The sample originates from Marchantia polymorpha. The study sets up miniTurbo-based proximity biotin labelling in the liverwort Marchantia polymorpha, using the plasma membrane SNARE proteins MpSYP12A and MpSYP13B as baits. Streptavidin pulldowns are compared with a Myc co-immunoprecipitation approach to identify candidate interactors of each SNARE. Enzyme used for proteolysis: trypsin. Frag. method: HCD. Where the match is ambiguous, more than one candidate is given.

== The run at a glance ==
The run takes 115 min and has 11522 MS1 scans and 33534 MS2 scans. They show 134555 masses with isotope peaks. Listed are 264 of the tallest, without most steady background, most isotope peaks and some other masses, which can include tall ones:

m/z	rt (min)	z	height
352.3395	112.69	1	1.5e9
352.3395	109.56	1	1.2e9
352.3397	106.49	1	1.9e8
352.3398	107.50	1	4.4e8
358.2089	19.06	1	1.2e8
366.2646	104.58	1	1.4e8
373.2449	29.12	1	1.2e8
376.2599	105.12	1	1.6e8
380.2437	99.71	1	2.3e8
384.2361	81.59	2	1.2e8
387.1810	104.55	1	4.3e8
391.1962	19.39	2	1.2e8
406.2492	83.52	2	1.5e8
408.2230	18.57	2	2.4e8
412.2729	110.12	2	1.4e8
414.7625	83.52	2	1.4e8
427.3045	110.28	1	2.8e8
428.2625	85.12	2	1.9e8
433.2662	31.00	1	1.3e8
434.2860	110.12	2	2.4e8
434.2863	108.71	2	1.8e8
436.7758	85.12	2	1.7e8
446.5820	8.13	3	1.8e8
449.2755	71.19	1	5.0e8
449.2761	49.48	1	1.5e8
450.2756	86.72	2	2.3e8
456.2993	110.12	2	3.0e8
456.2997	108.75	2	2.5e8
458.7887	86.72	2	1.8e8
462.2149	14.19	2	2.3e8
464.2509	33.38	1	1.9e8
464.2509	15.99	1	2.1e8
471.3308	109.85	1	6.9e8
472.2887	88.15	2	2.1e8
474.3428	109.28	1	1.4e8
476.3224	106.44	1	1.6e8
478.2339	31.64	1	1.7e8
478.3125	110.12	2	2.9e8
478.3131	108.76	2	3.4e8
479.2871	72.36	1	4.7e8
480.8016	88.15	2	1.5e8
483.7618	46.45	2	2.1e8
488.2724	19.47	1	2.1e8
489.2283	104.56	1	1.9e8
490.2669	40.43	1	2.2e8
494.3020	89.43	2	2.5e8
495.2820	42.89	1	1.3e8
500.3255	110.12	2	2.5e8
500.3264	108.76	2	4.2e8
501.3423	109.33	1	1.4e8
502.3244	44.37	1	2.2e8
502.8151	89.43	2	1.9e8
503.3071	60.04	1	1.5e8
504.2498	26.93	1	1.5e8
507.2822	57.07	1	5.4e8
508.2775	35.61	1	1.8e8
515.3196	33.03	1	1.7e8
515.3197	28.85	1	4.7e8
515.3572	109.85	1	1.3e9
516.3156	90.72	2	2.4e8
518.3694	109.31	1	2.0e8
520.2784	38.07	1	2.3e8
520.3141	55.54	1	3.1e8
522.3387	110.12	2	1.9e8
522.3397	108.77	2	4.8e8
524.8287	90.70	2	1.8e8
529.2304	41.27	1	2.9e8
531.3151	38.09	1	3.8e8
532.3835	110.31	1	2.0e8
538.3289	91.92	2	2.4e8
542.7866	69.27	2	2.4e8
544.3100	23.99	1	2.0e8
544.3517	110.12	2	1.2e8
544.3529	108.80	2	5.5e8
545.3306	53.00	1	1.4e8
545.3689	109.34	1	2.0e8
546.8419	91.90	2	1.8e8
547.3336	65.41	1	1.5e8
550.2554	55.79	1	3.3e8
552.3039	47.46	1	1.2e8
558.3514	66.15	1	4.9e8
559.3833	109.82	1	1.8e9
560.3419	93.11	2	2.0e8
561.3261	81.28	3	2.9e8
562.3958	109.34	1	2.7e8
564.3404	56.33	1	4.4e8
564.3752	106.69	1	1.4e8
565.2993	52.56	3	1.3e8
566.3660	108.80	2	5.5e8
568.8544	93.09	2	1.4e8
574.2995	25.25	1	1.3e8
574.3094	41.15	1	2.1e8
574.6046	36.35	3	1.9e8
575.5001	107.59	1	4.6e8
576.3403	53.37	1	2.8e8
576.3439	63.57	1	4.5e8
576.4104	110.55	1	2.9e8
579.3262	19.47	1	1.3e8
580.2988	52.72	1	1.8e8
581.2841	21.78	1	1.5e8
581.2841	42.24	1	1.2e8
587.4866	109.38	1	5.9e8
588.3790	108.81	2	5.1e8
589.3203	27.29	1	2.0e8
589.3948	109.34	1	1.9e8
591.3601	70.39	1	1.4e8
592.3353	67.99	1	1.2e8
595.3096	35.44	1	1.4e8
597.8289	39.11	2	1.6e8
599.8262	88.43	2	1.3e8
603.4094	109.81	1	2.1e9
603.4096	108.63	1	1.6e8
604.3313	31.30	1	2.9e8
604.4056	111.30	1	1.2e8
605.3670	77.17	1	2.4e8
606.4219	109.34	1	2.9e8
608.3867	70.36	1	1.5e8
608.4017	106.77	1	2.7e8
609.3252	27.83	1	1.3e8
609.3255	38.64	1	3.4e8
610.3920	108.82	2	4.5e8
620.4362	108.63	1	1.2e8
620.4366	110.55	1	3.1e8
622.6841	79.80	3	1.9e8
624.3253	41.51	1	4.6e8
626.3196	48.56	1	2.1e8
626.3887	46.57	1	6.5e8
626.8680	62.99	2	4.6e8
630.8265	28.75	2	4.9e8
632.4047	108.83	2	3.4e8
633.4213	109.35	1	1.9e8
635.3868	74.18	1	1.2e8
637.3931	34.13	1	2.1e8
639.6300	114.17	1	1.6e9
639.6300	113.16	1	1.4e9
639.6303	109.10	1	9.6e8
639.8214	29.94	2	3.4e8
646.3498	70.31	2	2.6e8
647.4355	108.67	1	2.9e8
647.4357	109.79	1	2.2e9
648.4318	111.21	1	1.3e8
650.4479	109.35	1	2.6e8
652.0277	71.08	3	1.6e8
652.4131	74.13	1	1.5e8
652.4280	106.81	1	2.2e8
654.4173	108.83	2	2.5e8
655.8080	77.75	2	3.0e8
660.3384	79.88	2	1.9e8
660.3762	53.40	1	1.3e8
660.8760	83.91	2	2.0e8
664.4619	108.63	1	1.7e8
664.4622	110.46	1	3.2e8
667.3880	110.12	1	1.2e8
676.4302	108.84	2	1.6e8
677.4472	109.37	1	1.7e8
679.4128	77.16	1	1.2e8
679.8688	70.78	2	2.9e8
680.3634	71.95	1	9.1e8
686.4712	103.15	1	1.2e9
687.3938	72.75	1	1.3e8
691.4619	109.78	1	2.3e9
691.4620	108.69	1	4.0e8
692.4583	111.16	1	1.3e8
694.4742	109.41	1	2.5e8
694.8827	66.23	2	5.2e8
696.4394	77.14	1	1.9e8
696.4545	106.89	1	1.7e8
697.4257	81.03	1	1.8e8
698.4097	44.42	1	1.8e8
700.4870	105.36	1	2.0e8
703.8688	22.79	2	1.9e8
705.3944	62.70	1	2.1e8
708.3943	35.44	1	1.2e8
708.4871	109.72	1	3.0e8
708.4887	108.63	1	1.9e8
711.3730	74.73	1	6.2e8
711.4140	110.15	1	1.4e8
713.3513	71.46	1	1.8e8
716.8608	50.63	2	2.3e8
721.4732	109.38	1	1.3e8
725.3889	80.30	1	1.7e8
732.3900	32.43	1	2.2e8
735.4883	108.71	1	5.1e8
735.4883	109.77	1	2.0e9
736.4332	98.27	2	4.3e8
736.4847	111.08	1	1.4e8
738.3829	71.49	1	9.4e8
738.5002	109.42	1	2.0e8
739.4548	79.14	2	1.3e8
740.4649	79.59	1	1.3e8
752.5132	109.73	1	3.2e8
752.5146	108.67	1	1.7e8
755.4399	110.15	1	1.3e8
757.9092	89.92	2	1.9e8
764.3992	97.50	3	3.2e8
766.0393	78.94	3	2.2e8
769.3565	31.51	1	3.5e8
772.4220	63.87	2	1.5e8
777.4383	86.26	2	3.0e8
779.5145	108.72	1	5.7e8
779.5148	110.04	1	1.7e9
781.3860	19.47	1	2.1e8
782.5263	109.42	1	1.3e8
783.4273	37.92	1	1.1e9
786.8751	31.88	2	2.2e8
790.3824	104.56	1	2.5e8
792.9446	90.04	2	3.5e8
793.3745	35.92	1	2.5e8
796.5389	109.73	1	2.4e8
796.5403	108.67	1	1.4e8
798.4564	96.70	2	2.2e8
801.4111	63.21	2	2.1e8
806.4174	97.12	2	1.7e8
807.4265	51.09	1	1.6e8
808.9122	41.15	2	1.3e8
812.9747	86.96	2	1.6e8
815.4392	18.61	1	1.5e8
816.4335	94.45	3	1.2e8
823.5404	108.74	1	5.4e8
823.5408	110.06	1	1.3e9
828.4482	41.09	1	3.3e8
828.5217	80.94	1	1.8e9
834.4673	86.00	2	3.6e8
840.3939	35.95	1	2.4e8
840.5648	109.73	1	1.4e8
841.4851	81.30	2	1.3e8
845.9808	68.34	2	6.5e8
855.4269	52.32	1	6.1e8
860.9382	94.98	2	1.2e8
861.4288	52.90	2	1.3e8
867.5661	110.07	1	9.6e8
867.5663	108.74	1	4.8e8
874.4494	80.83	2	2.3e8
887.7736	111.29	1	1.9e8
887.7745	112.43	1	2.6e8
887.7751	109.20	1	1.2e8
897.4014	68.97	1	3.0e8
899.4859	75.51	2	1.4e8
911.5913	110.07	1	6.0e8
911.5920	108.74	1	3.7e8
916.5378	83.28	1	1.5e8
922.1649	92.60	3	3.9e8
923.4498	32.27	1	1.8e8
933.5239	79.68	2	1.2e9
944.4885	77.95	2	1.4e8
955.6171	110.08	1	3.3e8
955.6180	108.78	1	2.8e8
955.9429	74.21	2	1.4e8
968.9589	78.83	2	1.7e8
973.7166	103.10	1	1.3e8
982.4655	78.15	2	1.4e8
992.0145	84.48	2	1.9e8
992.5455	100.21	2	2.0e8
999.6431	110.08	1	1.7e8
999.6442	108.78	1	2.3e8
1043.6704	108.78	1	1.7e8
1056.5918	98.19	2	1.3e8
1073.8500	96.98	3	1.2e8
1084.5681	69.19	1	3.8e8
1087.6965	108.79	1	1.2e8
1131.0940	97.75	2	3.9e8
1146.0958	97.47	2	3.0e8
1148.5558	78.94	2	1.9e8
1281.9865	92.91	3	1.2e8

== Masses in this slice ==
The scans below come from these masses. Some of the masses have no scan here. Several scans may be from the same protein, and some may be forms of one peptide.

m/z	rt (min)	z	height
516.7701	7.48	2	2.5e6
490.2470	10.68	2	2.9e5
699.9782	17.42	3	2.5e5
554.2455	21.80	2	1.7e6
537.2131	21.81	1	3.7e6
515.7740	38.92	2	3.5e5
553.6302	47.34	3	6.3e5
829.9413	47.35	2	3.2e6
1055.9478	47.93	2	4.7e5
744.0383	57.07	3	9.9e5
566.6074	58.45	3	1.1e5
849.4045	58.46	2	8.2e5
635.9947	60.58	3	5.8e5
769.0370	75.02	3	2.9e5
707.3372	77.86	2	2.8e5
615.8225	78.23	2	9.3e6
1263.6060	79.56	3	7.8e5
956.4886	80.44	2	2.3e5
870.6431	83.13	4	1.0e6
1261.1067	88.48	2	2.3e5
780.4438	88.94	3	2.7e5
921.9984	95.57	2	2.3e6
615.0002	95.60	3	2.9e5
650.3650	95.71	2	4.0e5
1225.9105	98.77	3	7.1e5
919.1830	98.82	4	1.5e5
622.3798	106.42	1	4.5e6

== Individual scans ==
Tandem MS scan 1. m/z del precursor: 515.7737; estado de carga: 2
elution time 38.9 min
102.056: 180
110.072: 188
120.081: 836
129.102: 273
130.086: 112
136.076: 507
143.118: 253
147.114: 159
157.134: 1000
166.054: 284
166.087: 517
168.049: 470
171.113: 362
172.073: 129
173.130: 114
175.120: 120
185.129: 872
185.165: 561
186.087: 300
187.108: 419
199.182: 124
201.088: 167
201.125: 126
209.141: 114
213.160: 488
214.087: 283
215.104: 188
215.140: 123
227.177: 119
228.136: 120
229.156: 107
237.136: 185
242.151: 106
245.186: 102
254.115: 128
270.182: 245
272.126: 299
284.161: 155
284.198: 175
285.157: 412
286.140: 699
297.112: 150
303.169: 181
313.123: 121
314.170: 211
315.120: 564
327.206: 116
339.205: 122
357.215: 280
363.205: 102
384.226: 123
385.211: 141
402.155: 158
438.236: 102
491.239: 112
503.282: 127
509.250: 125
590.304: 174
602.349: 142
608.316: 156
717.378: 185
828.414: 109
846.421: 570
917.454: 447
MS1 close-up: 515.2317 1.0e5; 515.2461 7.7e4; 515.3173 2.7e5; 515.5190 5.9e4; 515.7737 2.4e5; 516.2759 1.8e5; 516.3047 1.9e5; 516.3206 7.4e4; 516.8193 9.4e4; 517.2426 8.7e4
First choice: LAEDVNLEK
How sure: secure, 99%
Source protein: a variant or close relative of Uncharacterized protein (AXG93_1200s1510, A0A176WJS4)
Marked peaks:
mz,ion
157.134,a2
185.129,b2
846.421,y7
917.454,y8
129.102,y1-H2O
314.170,b3
717.378,y6
102.056,imm. E
147.114,y1
602.349,y5
503.282,y4
130.086,y1-NH3
828.414,y7-H2O

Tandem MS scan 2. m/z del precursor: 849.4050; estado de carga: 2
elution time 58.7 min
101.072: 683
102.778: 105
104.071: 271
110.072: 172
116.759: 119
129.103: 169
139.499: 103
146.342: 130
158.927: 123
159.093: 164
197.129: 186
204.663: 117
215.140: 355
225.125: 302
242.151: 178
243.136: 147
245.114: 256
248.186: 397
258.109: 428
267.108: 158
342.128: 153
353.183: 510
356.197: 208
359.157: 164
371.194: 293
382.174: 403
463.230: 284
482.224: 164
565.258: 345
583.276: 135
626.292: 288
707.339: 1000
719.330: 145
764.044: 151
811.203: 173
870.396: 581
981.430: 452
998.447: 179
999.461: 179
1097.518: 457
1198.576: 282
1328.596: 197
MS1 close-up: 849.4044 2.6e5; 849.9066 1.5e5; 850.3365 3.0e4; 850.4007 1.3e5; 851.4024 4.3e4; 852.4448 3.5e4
First choice: ELQETVQYPVEHPE
How sure: secure, 99%
Source protein: Uncharacterized protein (AXG93_1200s1510, A0A176WJS4)
Marked peaks:
mz,ion
707.339,y6
101.072,imm. Q
870.396,y7
353.183,b3-H2O
1097.518,y9
981.430,y8-NH3
258.109,internal-QE
382.174,y3
215.140,a2
225.125,b2-H2O
371.194,b3
463.230,internal-PVEH
1198.576,y10
245.114,y2
197.129,internal-PV
242.151,internal-LQ
110.072,imm. H
359.157,internal-QET
482.224,b4-H2O
267.108,internal-EH
243.136,b2
719.330,y12-H2O++
583.276,b5-H2O

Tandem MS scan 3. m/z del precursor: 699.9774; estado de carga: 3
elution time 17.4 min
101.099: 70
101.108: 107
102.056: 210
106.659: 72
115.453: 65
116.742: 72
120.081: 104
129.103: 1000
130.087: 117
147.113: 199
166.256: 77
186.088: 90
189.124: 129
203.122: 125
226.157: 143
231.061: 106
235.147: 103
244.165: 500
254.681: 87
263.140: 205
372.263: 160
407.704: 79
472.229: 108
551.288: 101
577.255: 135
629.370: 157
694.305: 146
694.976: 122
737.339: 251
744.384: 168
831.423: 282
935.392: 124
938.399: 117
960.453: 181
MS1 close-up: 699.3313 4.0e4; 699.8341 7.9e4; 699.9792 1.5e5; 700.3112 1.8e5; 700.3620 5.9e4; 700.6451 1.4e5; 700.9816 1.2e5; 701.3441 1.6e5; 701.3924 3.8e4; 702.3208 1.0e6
First choice: KTSSFGEGNDDESDEQKPK
How sure: secure, 99%
Source protein: Uncharacterized protein (AXG93_1998s1250, A0A176VPV7)
Marked peaks:
mz,ion
129.103,y1-H2O
244.165,y2
831.423,y7
737.339,b7
102.056,imm. E
147.113,y1
960.453,y8
744.384,y6
372.263,y3
629.370,y5
694.305,precursor-NH3+++
226.157,y2-H2O
130.087,y1-NH3
472.229,y8-NH3++
101.108,a1
231.061,internal-DD
120.081,imm. F
551.288,b5
407.704,y7-NH3++

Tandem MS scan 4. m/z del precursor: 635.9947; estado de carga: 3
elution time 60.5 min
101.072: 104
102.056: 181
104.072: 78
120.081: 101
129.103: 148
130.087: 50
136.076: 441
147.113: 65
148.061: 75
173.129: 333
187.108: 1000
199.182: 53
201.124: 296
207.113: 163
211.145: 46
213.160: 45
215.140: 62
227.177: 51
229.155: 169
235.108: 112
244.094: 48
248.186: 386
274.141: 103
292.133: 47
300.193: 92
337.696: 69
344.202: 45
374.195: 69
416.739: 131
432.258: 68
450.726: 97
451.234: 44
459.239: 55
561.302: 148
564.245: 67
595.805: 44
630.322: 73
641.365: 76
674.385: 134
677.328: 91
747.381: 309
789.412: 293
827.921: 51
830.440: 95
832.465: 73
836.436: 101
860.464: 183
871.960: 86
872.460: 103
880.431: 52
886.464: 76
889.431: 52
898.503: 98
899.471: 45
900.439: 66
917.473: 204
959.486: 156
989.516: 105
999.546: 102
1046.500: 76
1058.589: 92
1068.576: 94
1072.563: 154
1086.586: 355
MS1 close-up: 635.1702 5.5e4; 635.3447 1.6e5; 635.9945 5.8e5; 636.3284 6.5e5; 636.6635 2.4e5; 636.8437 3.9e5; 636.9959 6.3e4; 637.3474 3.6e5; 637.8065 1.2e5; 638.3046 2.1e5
First choice: YAIRENIEQDIEREK
How sure: secure, 99%
Source protein: Uncharacterized protein (AXG93_1200s1510, A0A176WJS4)
Marked peaks:
mz,ion
136.076,imm. Y
747.381,b6
789.412,y6
917.473,y7
860.464,b7
102.056,imm. E
207.113,a2
561.302,y4
129.103,y1-H2O
674.385,y5
235.108,b2
989.516,b8
101.072,imm. Q
872.460,y14++ iso1
836.436,y13++
450.726,y7-NH3++
871.960,y14++
832.465,a7
630.322,precursor-NH3+++
337.696,y5++
374.195,b6++
432.258,y3
900.439,y7-NH3
147.113,y1
459.239,y7++
880.431,b14++
827.921,y13-NH3++
130.087,y1-NH3

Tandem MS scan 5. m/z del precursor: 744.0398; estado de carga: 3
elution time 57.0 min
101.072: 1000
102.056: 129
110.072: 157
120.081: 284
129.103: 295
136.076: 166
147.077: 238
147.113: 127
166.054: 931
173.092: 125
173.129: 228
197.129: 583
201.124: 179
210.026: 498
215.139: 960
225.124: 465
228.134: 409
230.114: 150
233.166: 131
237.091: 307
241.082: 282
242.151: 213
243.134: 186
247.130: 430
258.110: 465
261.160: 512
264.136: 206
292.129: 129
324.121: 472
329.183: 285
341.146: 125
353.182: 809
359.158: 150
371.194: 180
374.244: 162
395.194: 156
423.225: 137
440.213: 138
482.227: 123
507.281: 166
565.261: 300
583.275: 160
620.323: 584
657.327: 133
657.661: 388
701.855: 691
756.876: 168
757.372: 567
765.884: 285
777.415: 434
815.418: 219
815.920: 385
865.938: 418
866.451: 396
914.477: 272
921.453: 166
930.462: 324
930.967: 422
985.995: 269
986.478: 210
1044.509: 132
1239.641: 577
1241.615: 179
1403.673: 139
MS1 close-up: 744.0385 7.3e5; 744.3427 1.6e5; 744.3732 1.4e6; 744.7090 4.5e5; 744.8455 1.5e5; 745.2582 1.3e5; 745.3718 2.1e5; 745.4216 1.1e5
Compared with scan 2, this peptide measures about 532.30 Da heavier. Recurring here: scan 2's b2 and b3. Moved by the same mass: that scan's y2 to 777.415 (y6 here), y3 to 914.477 (y7 here), y6 to 1239.641 (y10 here).
First choice: ELQETVQYPVEHPEKFEK
How sure: secure, 99%
Source protein: Uncharacterized protein (AXG93_1200s1510, A0A176WJS4)
Marked peaks:
mz,ion
101.072,imm. Q
215.139,a2
353.182,b3-H2O
701.855,y11++
620.323,y10++
197.129,internal-PV
1239.641,y10
757.372,y12-NH3++
258.110,internal-QE
225.124,b2-H2O
777.415,y6
930.967,y15++ iso1
865.938,y14++
228.134,internal-VQ
815.920,y13++ iso1
930.462,y15++
129.103,y1-H2O
329.183,internal-TVQ
765.884,y12++
120.081,imm. F
914.477,y7
173.129,internal-TV-CO
815.418,y13++
242.151,internal-LQ
264.136,internal-QY-CO
243.134,b2
371.194,b3
201.124,internal-TV
756.876,y12-H2O++
136.076,imm. Y
921.453,y15-H2O++
583.275,b5-H2O
110.072,imm. H
230.114,internal-QE-CO
359.158,internal-QET
423.225,y3
292.129,internal-QY
102.056,a1
147.113,y1
341.146,internal-QET-H2O
482.227,b4-H2O

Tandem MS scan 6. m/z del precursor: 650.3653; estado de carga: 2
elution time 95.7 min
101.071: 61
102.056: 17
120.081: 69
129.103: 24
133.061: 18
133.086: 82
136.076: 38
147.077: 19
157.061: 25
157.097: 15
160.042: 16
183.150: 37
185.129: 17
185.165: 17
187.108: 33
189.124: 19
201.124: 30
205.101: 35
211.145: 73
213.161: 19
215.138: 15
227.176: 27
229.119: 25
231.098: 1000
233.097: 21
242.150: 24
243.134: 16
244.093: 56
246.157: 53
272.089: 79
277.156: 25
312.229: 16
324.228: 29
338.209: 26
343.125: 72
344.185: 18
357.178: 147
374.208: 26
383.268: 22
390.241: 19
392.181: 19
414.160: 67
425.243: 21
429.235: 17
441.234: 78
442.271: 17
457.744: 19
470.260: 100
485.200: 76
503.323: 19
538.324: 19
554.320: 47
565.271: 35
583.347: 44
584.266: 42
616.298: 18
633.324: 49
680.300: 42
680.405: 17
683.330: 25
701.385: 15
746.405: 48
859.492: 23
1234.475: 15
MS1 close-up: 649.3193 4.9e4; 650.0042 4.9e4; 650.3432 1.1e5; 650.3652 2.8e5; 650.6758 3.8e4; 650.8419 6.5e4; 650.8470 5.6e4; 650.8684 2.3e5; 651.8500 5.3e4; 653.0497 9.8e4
First choice: LDQLIYIPLPD
How sure: secure, 99%
Source protein: Uncharacterized protein (AXG93_1200s1510, A0A176WJS4)
Marked peaks:
mz,ion
231.098,y2
357.178,b3
470.260,b4
441.234,y4
211.145,internal-IP
101.071,imm. Q
244.093,internal-DQ
746.405,b6
554.320,y5
583.347,b5
136.076,imm. Y
183.150,internal-IP-CO
201.124,a2
324.228,internal-IPL
227.176,internal-LI
374.208,internal-YIP
229.119,b2
277.156,internal-IY
242.150,internal-QL
859.492,b7
503.323,internal-LIYI
390.241,internal-LIY
344.185,y3

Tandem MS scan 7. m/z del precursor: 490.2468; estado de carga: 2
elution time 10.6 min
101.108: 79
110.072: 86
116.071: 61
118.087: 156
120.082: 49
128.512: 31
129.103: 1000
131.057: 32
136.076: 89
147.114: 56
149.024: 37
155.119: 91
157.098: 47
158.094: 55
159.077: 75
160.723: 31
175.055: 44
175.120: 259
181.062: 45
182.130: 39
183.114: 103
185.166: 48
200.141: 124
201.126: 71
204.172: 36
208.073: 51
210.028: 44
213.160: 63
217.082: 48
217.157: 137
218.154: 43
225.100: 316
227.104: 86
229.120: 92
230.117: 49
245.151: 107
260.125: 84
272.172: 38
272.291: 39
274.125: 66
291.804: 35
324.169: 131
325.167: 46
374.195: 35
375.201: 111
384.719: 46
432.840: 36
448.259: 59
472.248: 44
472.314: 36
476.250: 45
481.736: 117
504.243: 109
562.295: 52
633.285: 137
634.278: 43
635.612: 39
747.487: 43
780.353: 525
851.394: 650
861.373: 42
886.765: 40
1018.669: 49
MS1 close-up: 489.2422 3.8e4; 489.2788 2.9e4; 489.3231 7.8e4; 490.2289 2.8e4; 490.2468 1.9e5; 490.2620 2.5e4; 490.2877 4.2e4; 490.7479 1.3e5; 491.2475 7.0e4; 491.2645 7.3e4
First choice: KAFEEAER
How sure: secure, 99%
Source protein: Uncharacterized protein (AXG93_1200s1510, A0A176WJS4)
Marked peaks:
mz,ion
851.394,y7
780.353,y6
175.120,y1
633.285,y5
200.141,b2
481.736,precursor-NH3++
375.201,y3
504.243,y4
183.114,b2-NH3
101.108,a1
448.259,a4
158.094,y1-NH3
230.117,b4-NH3++
120.082,imm. F
476.250,b4
182.130,b2-H2O

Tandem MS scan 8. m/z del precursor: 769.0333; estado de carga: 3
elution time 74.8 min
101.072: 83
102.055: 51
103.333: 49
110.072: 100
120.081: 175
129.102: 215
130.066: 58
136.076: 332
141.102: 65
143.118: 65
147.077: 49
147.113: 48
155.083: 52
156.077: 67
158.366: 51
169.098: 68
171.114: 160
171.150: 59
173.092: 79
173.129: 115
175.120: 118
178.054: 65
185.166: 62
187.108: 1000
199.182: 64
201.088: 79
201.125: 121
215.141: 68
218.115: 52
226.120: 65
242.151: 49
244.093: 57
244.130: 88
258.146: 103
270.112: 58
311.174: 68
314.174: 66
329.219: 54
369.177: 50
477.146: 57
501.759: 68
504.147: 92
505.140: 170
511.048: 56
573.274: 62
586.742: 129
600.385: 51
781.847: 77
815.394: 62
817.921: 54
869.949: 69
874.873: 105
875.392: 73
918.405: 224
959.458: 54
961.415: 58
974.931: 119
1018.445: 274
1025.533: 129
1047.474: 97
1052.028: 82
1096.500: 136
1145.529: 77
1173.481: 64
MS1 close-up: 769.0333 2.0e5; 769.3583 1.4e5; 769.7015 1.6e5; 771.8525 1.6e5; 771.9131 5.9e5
First choice: IGVSLSGEYMTVNDEYESRR
How sure: probable, 90%
Source protein: Threonylcarbamoyladenosine tRNA methylthiotransferase (Mp_1g28610, A0AAF6AVA4)
Marked peaks:
mz,ion
136.076,imm. Y
1018.445,y17++
918.405,y15++
171.114,b2
1096.500,y19++
974.931,y16++
175.120,y1
874.873,y14++
258.146,internal-LSG
244.130,internal-GVS
781.847,y12++
226.120,internal-GVS-H2O
143.118,a2
102.055,imm. E

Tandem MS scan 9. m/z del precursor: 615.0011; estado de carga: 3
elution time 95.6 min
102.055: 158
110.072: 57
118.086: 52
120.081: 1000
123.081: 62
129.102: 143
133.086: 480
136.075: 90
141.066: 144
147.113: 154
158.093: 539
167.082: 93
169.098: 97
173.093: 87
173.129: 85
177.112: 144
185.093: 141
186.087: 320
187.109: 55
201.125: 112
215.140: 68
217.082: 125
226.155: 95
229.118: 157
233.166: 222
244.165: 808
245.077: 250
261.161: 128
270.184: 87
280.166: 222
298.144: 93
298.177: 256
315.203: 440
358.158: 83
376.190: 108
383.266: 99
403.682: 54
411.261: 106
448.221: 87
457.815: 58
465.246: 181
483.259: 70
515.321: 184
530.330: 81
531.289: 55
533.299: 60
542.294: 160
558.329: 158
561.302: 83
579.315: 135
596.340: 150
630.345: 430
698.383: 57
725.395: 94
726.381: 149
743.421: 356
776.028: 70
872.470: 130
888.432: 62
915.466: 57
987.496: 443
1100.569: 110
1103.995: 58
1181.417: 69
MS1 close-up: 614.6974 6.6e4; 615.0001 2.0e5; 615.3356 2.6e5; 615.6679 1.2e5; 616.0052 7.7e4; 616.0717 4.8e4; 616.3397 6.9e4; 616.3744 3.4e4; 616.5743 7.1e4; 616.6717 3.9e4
First choice: NAPSIIFIDEIDSIAPK
How sure: secure, 99%
Source protein: Uncharacterized protein (AXG93_1200s1510, A0A176WJS4)
Marked peaks:
mz,ion
120.081,imm. F
244.165,y2
158.093,a2
987.496,y9
315.203,y3
630.345,y6
743.421,b7
186.087,b2
298.177,y3-NH3
245.077,internal-DE
233.166,internal-IF-CO
515.321,y5
465.246,b5-H2O
102.055,imm. E
558.329,internal-PSIIF
229.118,internal-ID
147.113,y1
596.340,b6
726.381,b7-NH3
129.102,y1-H2O
185.093,internal-PS
579.315,b6-NH3
872.470,y8
261.161,internal-IF
217.082,internal-DE-CO
201.125,internal-SI
1100.569,b10
376.190,internal-FID
411.261,y4-NH3
169.098,internal-AP
226.155,y2-H2O
725.395,b7-H2O
167.082,internal-PS-H2O
173.129,internal-SI-CO
483.259,b5

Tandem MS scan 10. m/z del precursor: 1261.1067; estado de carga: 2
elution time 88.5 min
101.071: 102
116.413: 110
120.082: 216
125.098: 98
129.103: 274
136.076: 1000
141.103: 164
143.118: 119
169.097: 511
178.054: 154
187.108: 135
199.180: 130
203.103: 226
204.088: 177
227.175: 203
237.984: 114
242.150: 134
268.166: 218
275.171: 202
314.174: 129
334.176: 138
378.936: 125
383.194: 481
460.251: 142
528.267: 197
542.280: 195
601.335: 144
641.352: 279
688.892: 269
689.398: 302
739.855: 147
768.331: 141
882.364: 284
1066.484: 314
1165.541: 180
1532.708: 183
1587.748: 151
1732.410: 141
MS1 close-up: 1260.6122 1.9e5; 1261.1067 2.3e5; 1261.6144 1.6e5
First choice: LIVDEAIADDN[+0.9840]SVVALNMETMEK
How sure: probable, 85%
Source protein: Uncharacterized protein (AXG93_1200s1510, A0A176WJS4)
Marked peaks:
mz,ion
1066.484,y9
882.364,y7
641.352,b6
129.103,y1-H2O
227.175,b2
1165.541,y10
768.331,y6
199.180,a2

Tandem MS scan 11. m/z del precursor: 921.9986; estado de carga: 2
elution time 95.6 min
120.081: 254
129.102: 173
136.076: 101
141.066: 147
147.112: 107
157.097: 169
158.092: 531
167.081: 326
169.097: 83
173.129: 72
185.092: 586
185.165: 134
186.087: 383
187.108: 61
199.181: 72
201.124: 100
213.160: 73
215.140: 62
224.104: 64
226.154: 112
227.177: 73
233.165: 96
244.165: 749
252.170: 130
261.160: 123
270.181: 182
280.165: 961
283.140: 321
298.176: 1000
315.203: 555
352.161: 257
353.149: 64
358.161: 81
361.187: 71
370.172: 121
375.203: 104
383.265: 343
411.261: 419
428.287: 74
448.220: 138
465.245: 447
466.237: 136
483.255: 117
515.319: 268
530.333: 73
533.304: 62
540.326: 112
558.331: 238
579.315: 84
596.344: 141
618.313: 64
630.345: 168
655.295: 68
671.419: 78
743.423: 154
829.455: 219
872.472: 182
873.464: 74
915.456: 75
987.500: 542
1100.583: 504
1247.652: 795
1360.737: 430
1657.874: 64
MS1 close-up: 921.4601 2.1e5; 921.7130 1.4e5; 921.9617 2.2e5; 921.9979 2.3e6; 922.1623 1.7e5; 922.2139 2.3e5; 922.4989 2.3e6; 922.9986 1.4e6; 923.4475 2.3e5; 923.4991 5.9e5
The same neutral mass as scan 9, in a different charge state and at about the same time. Recurring here: that scan's b6, y1, y2, y3, y5, y6, y8 and y9.
First choice: NAPSIIFIDEIDSIAPK
How sure: secure, 99%
Source protein: Uncharacterized protein (AXG93_1200s1510, A0A176WJS4)
Marked peaks:
mz,ion
298.176,y3-NH3
1247.652,y11
244.165,y2
185.092,internal-PS
315.203,y3
987.500,y9
158.092,a2
465.245,b5-H2O
1360.737,y12
411.261,y4-NH3
186.087,b2
167.081,internal-PS-H2O
283.140,b3
515.319,y5
352.161,b4-H2O
120.081,imm. F
558.331,internal-PSIIF
829.455,y15++
872.472,y8
129.102,y1-H2O
157.097,internal-PS-CO
630.345,y6
596.344,b6
261.160,internal-IF
370.172,b4
483.255,b5
226.154,y2-H2O
147.112,y1
201.124,internal-SI
233.165,internal-IF-CO
579.315,b6-NH3
169.097,internal-AP
358.161,internal-IDE
428.287,y4
227.177,internal-II
173.129,internal-SI-CO
199.181,internal-II-CO
353.149,b4-NH3

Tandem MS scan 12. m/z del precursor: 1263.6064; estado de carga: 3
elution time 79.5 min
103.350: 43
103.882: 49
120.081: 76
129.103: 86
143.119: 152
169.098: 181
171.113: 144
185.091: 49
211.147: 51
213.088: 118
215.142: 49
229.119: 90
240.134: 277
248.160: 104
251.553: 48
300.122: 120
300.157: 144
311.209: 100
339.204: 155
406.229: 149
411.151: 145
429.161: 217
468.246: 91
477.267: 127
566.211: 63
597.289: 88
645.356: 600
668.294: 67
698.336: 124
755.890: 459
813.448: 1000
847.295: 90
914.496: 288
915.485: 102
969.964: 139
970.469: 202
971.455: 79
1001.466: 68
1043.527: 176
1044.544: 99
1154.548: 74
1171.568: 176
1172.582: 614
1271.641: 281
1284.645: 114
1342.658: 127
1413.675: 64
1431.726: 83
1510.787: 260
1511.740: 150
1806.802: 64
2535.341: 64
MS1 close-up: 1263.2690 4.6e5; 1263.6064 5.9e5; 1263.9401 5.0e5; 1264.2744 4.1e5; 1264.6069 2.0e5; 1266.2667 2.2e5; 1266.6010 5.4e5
First choice: AVELDETKDGILFSDDTPDSEPAAVEETPAPAAGTTK as its M+1 isotope
How sure: probable, 90%
Source protein: RRM domain-containing protein (AXG93_4225s1560, A0A176WTC8)
Marked peaks:
mz,ion
813.448,y9
1172.582,y12
645.356,y7
755.890,y16++
914.496,y10
1271.641,y13
240.134,internal-PAA
1510.787,y16
429.161,internal-DDTP
970.469,y20++ iso1
169.098,internal-PA
1171.568,b11
1043.527,y11
339.204,internal-PAAV
143.119,a2
406.229,y4
300.157,b3
171.113,b2
969.964,y20++
477.267,y5
213.088,internal-PD
1284.645,b12
248.160,y2
468.246,internal-PAAVE
229.119,internal-VE
597.289,internal-PAAVEE
129.103,y1-H2O
1431.726,b13
120.081,imm. F
1154.548,b11-NH3
1001.466,b9
185.091,internal-PD-CO

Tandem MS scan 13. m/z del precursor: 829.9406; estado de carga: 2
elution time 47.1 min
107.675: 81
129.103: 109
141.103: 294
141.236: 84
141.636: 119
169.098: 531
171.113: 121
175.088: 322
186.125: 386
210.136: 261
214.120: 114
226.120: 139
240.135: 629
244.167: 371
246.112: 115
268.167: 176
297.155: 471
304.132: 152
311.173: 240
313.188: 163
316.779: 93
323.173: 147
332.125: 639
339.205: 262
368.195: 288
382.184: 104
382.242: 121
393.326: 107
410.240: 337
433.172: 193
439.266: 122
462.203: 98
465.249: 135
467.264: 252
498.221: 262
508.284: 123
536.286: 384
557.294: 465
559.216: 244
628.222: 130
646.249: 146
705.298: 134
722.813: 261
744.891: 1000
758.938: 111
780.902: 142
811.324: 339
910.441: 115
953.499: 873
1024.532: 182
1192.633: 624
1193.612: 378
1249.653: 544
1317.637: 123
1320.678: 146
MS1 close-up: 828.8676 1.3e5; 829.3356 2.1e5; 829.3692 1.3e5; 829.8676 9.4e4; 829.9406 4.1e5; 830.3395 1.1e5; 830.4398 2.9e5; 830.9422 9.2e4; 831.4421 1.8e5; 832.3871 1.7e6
First choice: VAPAAGPAAPVAEPSEPK
How sure: secure, 99%
Source protein: Uncharacterized protein (AXG93_1200s1510, A0A176WJS4)
Marked peaks:
mz,ion
744.891,y16++
953.499,y9
240.135,internal-APA
1192.633,y12
1249.653,y13
297.155,internal-PAAG
557.294,y5
244.167,y2
410.240,b5
339.205,b4
467.264,b6
311.173,internal-APAA
1024.532,y10
268.167,b3
1320.678,y14
226.120,internal-AGP
465.249,internal-PAAGPA
439.266,a6
171.113,b2
129.103,y1-H2O

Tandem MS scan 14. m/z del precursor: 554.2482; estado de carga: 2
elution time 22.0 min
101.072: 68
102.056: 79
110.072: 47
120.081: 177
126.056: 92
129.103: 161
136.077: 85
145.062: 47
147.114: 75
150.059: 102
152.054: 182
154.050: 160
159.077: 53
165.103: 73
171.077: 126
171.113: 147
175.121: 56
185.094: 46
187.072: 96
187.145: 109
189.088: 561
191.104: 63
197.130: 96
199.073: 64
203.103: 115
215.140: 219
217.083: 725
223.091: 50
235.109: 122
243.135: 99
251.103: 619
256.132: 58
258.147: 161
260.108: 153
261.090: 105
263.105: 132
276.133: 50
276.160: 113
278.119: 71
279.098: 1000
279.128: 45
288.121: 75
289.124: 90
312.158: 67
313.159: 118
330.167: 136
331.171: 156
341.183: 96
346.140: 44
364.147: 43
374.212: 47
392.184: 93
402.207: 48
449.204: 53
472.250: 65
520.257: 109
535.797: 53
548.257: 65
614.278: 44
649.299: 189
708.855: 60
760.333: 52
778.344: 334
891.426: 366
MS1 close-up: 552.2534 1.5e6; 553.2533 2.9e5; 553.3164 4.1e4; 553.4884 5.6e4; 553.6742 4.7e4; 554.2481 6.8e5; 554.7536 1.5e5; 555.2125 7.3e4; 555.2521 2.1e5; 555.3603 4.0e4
First choice: unassigned

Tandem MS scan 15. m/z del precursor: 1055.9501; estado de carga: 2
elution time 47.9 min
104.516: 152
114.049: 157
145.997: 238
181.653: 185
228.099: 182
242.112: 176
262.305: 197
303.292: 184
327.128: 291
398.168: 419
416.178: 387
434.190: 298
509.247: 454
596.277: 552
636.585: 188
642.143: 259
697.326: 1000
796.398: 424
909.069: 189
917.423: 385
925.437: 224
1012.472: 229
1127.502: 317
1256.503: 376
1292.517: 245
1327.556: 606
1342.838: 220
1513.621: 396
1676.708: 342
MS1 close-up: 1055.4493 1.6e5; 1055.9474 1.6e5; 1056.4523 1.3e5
First choice: SSSTAYGEAEDSEVTSGGYGR as its M+1 isotope
How sure: secure, 99%
Source protein: Uncharacterized protein (AXG93_1998s1250, A0A176VPV7)
Marked peaks:
mz,ion
697.326,y7
1327.556,y13
596.277,y6
509.247,y5
796.398,y8
1513.621,y15
416.178,b5-H2O
1676.708,y16
1127.502,y11
434.190,b5
1012.472,y10
925.437,y9

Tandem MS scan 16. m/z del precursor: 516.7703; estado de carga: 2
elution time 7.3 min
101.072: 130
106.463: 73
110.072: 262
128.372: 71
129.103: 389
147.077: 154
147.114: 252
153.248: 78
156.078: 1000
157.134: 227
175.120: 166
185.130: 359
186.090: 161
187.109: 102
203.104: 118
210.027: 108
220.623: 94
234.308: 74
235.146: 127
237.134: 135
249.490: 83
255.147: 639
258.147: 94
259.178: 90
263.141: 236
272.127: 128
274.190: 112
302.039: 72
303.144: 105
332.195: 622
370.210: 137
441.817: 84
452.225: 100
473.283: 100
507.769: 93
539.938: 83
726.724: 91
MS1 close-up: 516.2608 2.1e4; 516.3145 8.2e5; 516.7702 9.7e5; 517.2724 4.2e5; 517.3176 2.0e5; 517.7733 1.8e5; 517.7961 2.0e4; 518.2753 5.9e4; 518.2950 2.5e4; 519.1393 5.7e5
First choice: no peptide assigned

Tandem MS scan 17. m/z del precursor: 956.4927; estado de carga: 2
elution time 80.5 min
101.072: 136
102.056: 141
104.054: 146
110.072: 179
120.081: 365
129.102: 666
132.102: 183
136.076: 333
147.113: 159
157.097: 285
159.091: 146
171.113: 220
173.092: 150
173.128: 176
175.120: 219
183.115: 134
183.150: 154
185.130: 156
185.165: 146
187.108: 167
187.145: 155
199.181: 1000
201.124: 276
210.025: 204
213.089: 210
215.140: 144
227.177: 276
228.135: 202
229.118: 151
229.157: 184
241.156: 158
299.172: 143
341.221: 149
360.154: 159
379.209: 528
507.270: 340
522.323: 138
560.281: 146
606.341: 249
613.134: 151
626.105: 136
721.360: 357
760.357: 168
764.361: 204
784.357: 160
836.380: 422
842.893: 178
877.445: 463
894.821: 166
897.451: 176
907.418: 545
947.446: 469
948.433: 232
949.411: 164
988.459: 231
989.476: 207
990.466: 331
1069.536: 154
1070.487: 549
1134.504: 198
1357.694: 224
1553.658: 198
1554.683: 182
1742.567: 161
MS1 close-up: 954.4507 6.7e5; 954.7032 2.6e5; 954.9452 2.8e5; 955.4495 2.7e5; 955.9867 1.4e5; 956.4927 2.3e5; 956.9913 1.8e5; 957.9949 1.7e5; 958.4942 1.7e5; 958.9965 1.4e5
First choice: none found

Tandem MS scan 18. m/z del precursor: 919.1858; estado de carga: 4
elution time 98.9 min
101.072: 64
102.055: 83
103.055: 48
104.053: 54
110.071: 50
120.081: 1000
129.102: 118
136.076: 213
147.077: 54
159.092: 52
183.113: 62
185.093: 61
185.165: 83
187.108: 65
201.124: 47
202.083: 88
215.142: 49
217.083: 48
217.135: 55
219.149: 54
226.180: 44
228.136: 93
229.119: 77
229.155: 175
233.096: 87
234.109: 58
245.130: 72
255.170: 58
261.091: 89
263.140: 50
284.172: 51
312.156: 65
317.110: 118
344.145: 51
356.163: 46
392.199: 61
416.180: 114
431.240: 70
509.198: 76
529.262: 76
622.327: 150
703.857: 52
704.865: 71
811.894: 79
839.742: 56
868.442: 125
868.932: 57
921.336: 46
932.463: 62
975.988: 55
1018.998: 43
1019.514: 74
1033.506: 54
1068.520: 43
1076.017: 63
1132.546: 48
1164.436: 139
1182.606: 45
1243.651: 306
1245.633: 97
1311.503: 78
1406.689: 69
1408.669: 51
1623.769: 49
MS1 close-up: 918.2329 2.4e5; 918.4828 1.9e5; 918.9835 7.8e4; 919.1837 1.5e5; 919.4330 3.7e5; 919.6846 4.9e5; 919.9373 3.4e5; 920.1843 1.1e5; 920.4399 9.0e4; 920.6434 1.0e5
First choice: EMLDDGSGDPFFVLNSDVISEYPLTQMIEFHK
How sure: probable, 90%
Source protein: mannose-1-phosphate guanylyltransferase (AXG93_4893s1040, A0A176WHS8)
Marked peaks:
mz,ion
120.081,imm. F
1243.651,y10
136.076,imm. Y
622.327,y10++
1164.436,b11
868.442,y14++
129.102,y1-H2O
317.110,internal-NSD
261.091,b2
202.083,internal-NS
233.096,a2
102.055,a1
811.894,y13++
1311.503,b12
229.119,internal-LD
245.130,internal-ML
431.240,y3
1406.689,y11
101.072,imm. Q
1076.017,y18++
183.113,internal-IS-H2O
932.463,y7
217.135,internal-ML-CO
1033.506,y8
104.053,imm. M
703.857,y11++
344.145,internal-LDD
284.172,y2
110.071,imm. H
1132.546,y19++
217.083,internal-SE
201.124,internal-IS
356.163,b3-H2O
1018.998,y17++

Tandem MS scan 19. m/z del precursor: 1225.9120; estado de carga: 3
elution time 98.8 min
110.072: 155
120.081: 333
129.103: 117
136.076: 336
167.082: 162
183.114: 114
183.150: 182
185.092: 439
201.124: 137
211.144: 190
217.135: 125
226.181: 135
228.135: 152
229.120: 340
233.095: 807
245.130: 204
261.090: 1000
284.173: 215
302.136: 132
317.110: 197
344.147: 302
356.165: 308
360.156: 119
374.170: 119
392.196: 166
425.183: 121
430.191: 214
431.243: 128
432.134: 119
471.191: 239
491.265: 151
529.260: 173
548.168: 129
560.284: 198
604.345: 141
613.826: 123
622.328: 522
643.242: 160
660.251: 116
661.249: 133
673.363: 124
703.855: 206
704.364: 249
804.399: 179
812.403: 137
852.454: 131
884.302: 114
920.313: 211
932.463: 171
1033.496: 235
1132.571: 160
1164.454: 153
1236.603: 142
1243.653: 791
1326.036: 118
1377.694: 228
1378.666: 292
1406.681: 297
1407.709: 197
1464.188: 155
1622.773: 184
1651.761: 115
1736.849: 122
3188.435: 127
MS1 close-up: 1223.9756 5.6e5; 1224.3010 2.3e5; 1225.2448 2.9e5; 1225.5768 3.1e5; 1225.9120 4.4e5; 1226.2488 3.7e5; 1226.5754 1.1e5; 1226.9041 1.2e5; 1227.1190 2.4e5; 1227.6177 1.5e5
First choice: EMLDDGSGDPFFVLNSDVISEYPLTQMIEFHK as its M+2 isotope
How sure: secure, 99%
Source protein: mannose-1-phosphate guanylyltransferase (AXG93_4893s1040, A0A176WHS8)
Marked peaks:
mz,ion
261.090,b2
233.095,a2
1243.653,y10
622.328,y10++
229.120,internal-LD
136.076,imm. Y
120.081,imm. F
356.165,b3-H2O
344.147,internal-LDD
471.191,b4-H2O
1033.496,y8
1377.694,y23++
284.173,y2
430.191,internal-LNSD
920.313,b9
703.855,y11++
245.130,internal-ML
560.284,y4
317.110,internal-NSD
211.144,internal-PL
1622.773,y13
183.150,internal-PL-CO
804.399,y6
932.463,y7
392.196,internal-PFF
643.242,b6-H2O
1132.571,y19++
110.072,imm. H
1164.454,b11
228.135,internal-LN
491.265,internal-PFFV
604.345,internal-PFFVL
201.124,internal-IS
661.249,b6
302.136,internal-SDV
431.243,y3
217.135,internal-ML-CO
673.363,y5
613.826,y10-NH3++
360.156,internal-MLD
374.170,b3
129.103,y1-H2O
183.114,internal-IS-H2O

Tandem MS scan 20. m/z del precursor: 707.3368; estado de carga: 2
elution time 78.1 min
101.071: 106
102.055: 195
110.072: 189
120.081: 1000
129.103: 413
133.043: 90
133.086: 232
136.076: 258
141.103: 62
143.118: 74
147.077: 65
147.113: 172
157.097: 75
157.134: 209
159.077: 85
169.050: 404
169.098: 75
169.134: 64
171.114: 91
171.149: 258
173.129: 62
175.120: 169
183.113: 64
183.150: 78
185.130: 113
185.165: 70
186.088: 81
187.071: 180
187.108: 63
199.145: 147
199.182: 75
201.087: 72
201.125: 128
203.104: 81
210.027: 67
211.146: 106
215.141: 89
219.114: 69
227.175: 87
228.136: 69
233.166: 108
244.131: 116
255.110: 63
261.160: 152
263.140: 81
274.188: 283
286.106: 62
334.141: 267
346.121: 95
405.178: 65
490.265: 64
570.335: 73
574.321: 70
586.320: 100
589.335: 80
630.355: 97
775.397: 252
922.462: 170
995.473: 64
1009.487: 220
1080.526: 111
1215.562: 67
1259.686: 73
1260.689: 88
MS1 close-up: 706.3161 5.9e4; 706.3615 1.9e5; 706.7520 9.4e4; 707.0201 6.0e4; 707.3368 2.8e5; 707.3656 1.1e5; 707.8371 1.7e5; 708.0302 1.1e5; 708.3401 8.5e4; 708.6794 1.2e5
First choice: DAFASFGEVTDVR
How sure: secure, 99%
Source protein: RRM domain-containing protein (AXG93_4586s1000, A0A176WDC2)
Marked peaks:
mz,ion
120.081,imm. F
274.188,y2
334.141,b3
775.397,y7
1009.487,y9
102.055,imm. E
187.071,b2
922.462,y8
175.120,y1
1080.526,y10
159.077,a2
589.335,y5
405.178,b4
490.265,y4

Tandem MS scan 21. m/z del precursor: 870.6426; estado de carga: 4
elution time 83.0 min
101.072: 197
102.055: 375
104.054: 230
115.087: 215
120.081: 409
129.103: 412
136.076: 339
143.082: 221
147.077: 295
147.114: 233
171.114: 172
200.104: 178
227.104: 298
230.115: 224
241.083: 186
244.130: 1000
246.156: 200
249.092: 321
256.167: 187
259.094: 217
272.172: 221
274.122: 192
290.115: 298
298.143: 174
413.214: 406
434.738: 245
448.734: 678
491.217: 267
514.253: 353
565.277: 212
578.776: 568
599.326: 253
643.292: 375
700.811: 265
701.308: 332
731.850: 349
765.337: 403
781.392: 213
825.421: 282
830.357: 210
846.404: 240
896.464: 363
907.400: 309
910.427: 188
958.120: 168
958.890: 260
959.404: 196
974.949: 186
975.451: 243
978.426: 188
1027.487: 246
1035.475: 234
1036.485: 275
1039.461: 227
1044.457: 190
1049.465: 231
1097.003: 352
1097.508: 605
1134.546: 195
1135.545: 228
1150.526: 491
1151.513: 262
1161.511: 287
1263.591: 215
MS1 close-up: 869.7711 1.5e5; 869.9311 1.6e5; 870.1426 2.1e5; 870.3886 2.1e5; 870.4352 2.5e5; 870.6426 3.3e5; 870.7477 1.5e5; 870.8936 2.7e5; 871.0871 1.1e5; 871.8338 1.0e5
First choice: KRAENPEAMEEDEEEEVAQITAAHFEESMK as its M+2 isotope
How sure: secure, 99%
Source protein: Uncharacterized protein (AXG93_1200s1510, A0A176WJS4)
Marked peaks:
mz,ion
244.130,internal-TAA
448.734,b8++
1097.508,y19++ iso1
578.776,b10++
1150.526,y10
129.103,y1-H2O
120.081,imm. F
413.214,b7++
765.337,b13++
102.055,imm. E
643.292,b11++
896.464,b8
514.253,b9++
1097.003,y19++
731.850,y13++
701.308,b12++ iso1
907.400,y7
227.104,internal-PE
1161.511,y20++
825.421,b7
700.811,b12++
958.890,b16++
599.326,b5
1027.487,b9
975.451,y17++ iso1
147.114,y1
1049.465,y9
104.054,imm. M
1039.461,y18++
143.082,internal-AA
259.094,internal-EE
115.087,internal-AA-CO
1263.591,y11
781.392,y14++
101.072,imm. Q
910.427,y16++
978.426,y8
241.083,internal-EE-H2O
974.949,y17++
200.104,internal-AQ
171.114,internal-VA

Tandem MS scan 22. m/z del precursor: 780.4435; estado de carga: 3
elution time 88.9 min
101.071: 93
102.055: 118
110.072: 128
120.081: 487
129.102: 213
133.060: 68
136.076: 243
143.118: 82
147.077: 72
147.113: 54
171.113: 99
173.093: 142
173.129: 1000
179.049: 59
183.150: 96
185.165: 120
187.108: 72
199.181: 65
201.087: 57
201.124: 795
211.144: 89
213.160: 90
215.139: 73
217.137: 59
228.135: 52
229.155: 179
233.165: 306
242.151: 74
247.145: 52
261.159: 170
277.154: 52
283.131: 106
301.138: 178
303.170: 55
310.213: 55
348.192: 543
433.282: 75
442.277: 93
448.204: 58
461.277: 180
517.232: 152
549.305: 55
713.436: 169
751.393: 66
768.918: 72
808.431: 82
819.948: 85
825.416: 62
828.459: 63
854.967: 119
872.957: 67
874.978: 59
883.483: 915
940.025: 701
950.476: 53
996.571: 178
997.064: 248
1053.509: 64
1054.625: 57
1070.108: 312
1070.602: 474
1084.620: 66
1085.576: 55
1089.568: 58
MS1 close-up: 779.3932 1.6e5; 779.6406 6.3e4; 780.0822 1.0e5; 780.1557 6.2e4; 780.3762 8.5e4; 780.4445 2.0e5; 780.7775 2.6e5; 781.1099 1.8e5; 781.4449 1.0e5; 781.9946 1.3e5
First choice: TVFIIGATNRPDIIDSALLRPG
How sure: secure, 99%
Source protein: Uncharacterized protein (AXG93_1200s1510, A0A176WJS4)
Marked peaks:
mz,ion
173.129,a2
883.483,y17++
201.124,b2
940.025,y18++
348.192,b3
120.081,imm. F
1070.602,y20++ iso1
1070.108,y20++
233.165,internal-FI-CO
997.064,b19-H2O++
461.277,b4
996.571,y19++
261.159,internal-FI
713.436,y7
173.093,y2
854.967,y16++
171.113,internal-IG
442.277,y4
143.118,internal-IG-CO
433.282,a4
242.151,internal-IGA
768.918,y14++
828.459,y8
874.978,y17-NH3++
1054.625,y10
247.145,internal-VF

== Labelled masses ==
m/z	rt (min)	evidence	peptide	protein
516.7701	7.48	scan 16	unknown	-
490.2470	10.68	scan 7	KAFEEAER	Uncharacterized protein (A0A176WJS4)
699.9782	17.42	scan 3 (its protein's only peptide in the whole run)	KTSSFGEGNDDESDEQKPK	Uncharacterized protein (A0A176VPV7) (rests on one peptide)
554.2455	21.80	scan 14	unknown	-
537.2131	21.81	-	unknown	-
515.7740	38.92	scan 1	LAEDVNLEK	a variant or close relative of Uncharacterized protein (A0A176WJS4)
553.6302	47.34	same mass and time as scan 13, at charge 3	VAPAAGPAAPVAEPSEPK	Uncharacterized protein (A0A176WJS4)
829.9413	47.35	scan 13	VAPAAGPAAPVAEPSEPK	Uncharacterized protein (A0A176WJS4)
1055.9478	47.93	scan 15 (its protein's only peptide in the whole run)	SSSTAYGEAEDSEVTSGGYGR as its M+1 isotope	Uncharacterized protein (A0A176VPV7) (rests on one peptide)
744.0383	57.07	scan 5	ELQETVQYPVEHPEKFEK	Uncharacterized protein (A0A176WJS4)
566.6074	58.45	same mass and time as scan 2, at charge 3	ELQETVQYPVEHPE	Uncharacterized protein (A0A176WJS4)
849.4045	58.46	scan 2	ELQETVQYPVEHPE	Uncharacterized protein (A0A176WJS4)
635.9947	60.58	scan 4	YAIRENIEQDIEREK	Uncharacterized protein (A0A176WJS4)
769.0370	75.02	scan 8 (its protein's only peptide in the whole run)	IGVSLSGEYMTVNDEYESRR	Threonylcarbamoyladenosine tRNA methylthiotransferase (A0AAF6AVA4) (rests on one peptide)
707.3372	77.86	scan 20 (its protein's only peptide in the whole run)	DAFASFGEVTDVR	RRM domain-containing protein (A0A176WDC2) (rests on one peptide)
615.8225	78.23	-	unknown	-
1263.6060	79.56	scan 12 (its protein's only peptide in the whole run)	AVELDETKDGILFSDDTPDSEPAAVEETPAPAAGTTK as its M+1 isotope	RRM domain-containing protein (A0A176WTC8) (rests on one peptide)
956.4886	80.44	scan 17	unknown	-
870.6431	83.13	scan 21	KRAENPEAMEEDEEEEVAQITAAHFEESMK as its M+2 isotope	Uncharacterized protein (A0A176WJS4)
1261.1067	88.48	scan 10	LIVDEAIADDN[+0.9840]SVVALNMETMEK	Uncharacterized protein (A0A176WJS4)
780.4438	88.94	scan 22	TVFIIGATNRPDIIDSALLRPG	Uncharacterized protein (A0A176WJS4)
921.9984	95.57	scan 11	NAPSIIFIDEIDSIAPK	Uncharacterized protein (A0A176WJS4)
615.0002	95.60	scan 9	NAPSIIFIDEIDSIAPK	Uncharacterized protein (A0A176WJS4)
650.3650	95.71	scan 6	LDQLIYIPLPD	Uncharacterized protein (A0A176WJS4)
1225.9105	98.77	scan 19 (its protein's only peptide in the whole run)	EMLDDGSGDPFFVLNSDVISEYPLTQMIEFHK as its M+2 isotope	mannose-1-phosphate guanylyltransferase (A0A176WHS8) (rests on one peptide)
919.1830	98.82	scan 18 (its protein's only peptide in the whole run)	EMLDDGSGDPFFVLNSDVISEYPLTQMIEFHK	mannose-1-phosphate guanylyltransferase (A0A176WHS8) (rests on one peptide)
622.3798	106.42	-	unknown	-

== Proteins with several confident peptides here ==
- Scans 1, 2, 4, 5, 6, 7, 9, 10, 11, 13, 21 and 22: 11 peptides of Uncharacterized protein (AXG93_1200s1510, A0A176WJS4) or of its close relatives.
- Scans 3 and 15: 2 peptides of Uncharacterized protein (AXG93_1998s1250, A0A176VPV7). These scans cover residues 271-291 and 337-355 of its 563 residues.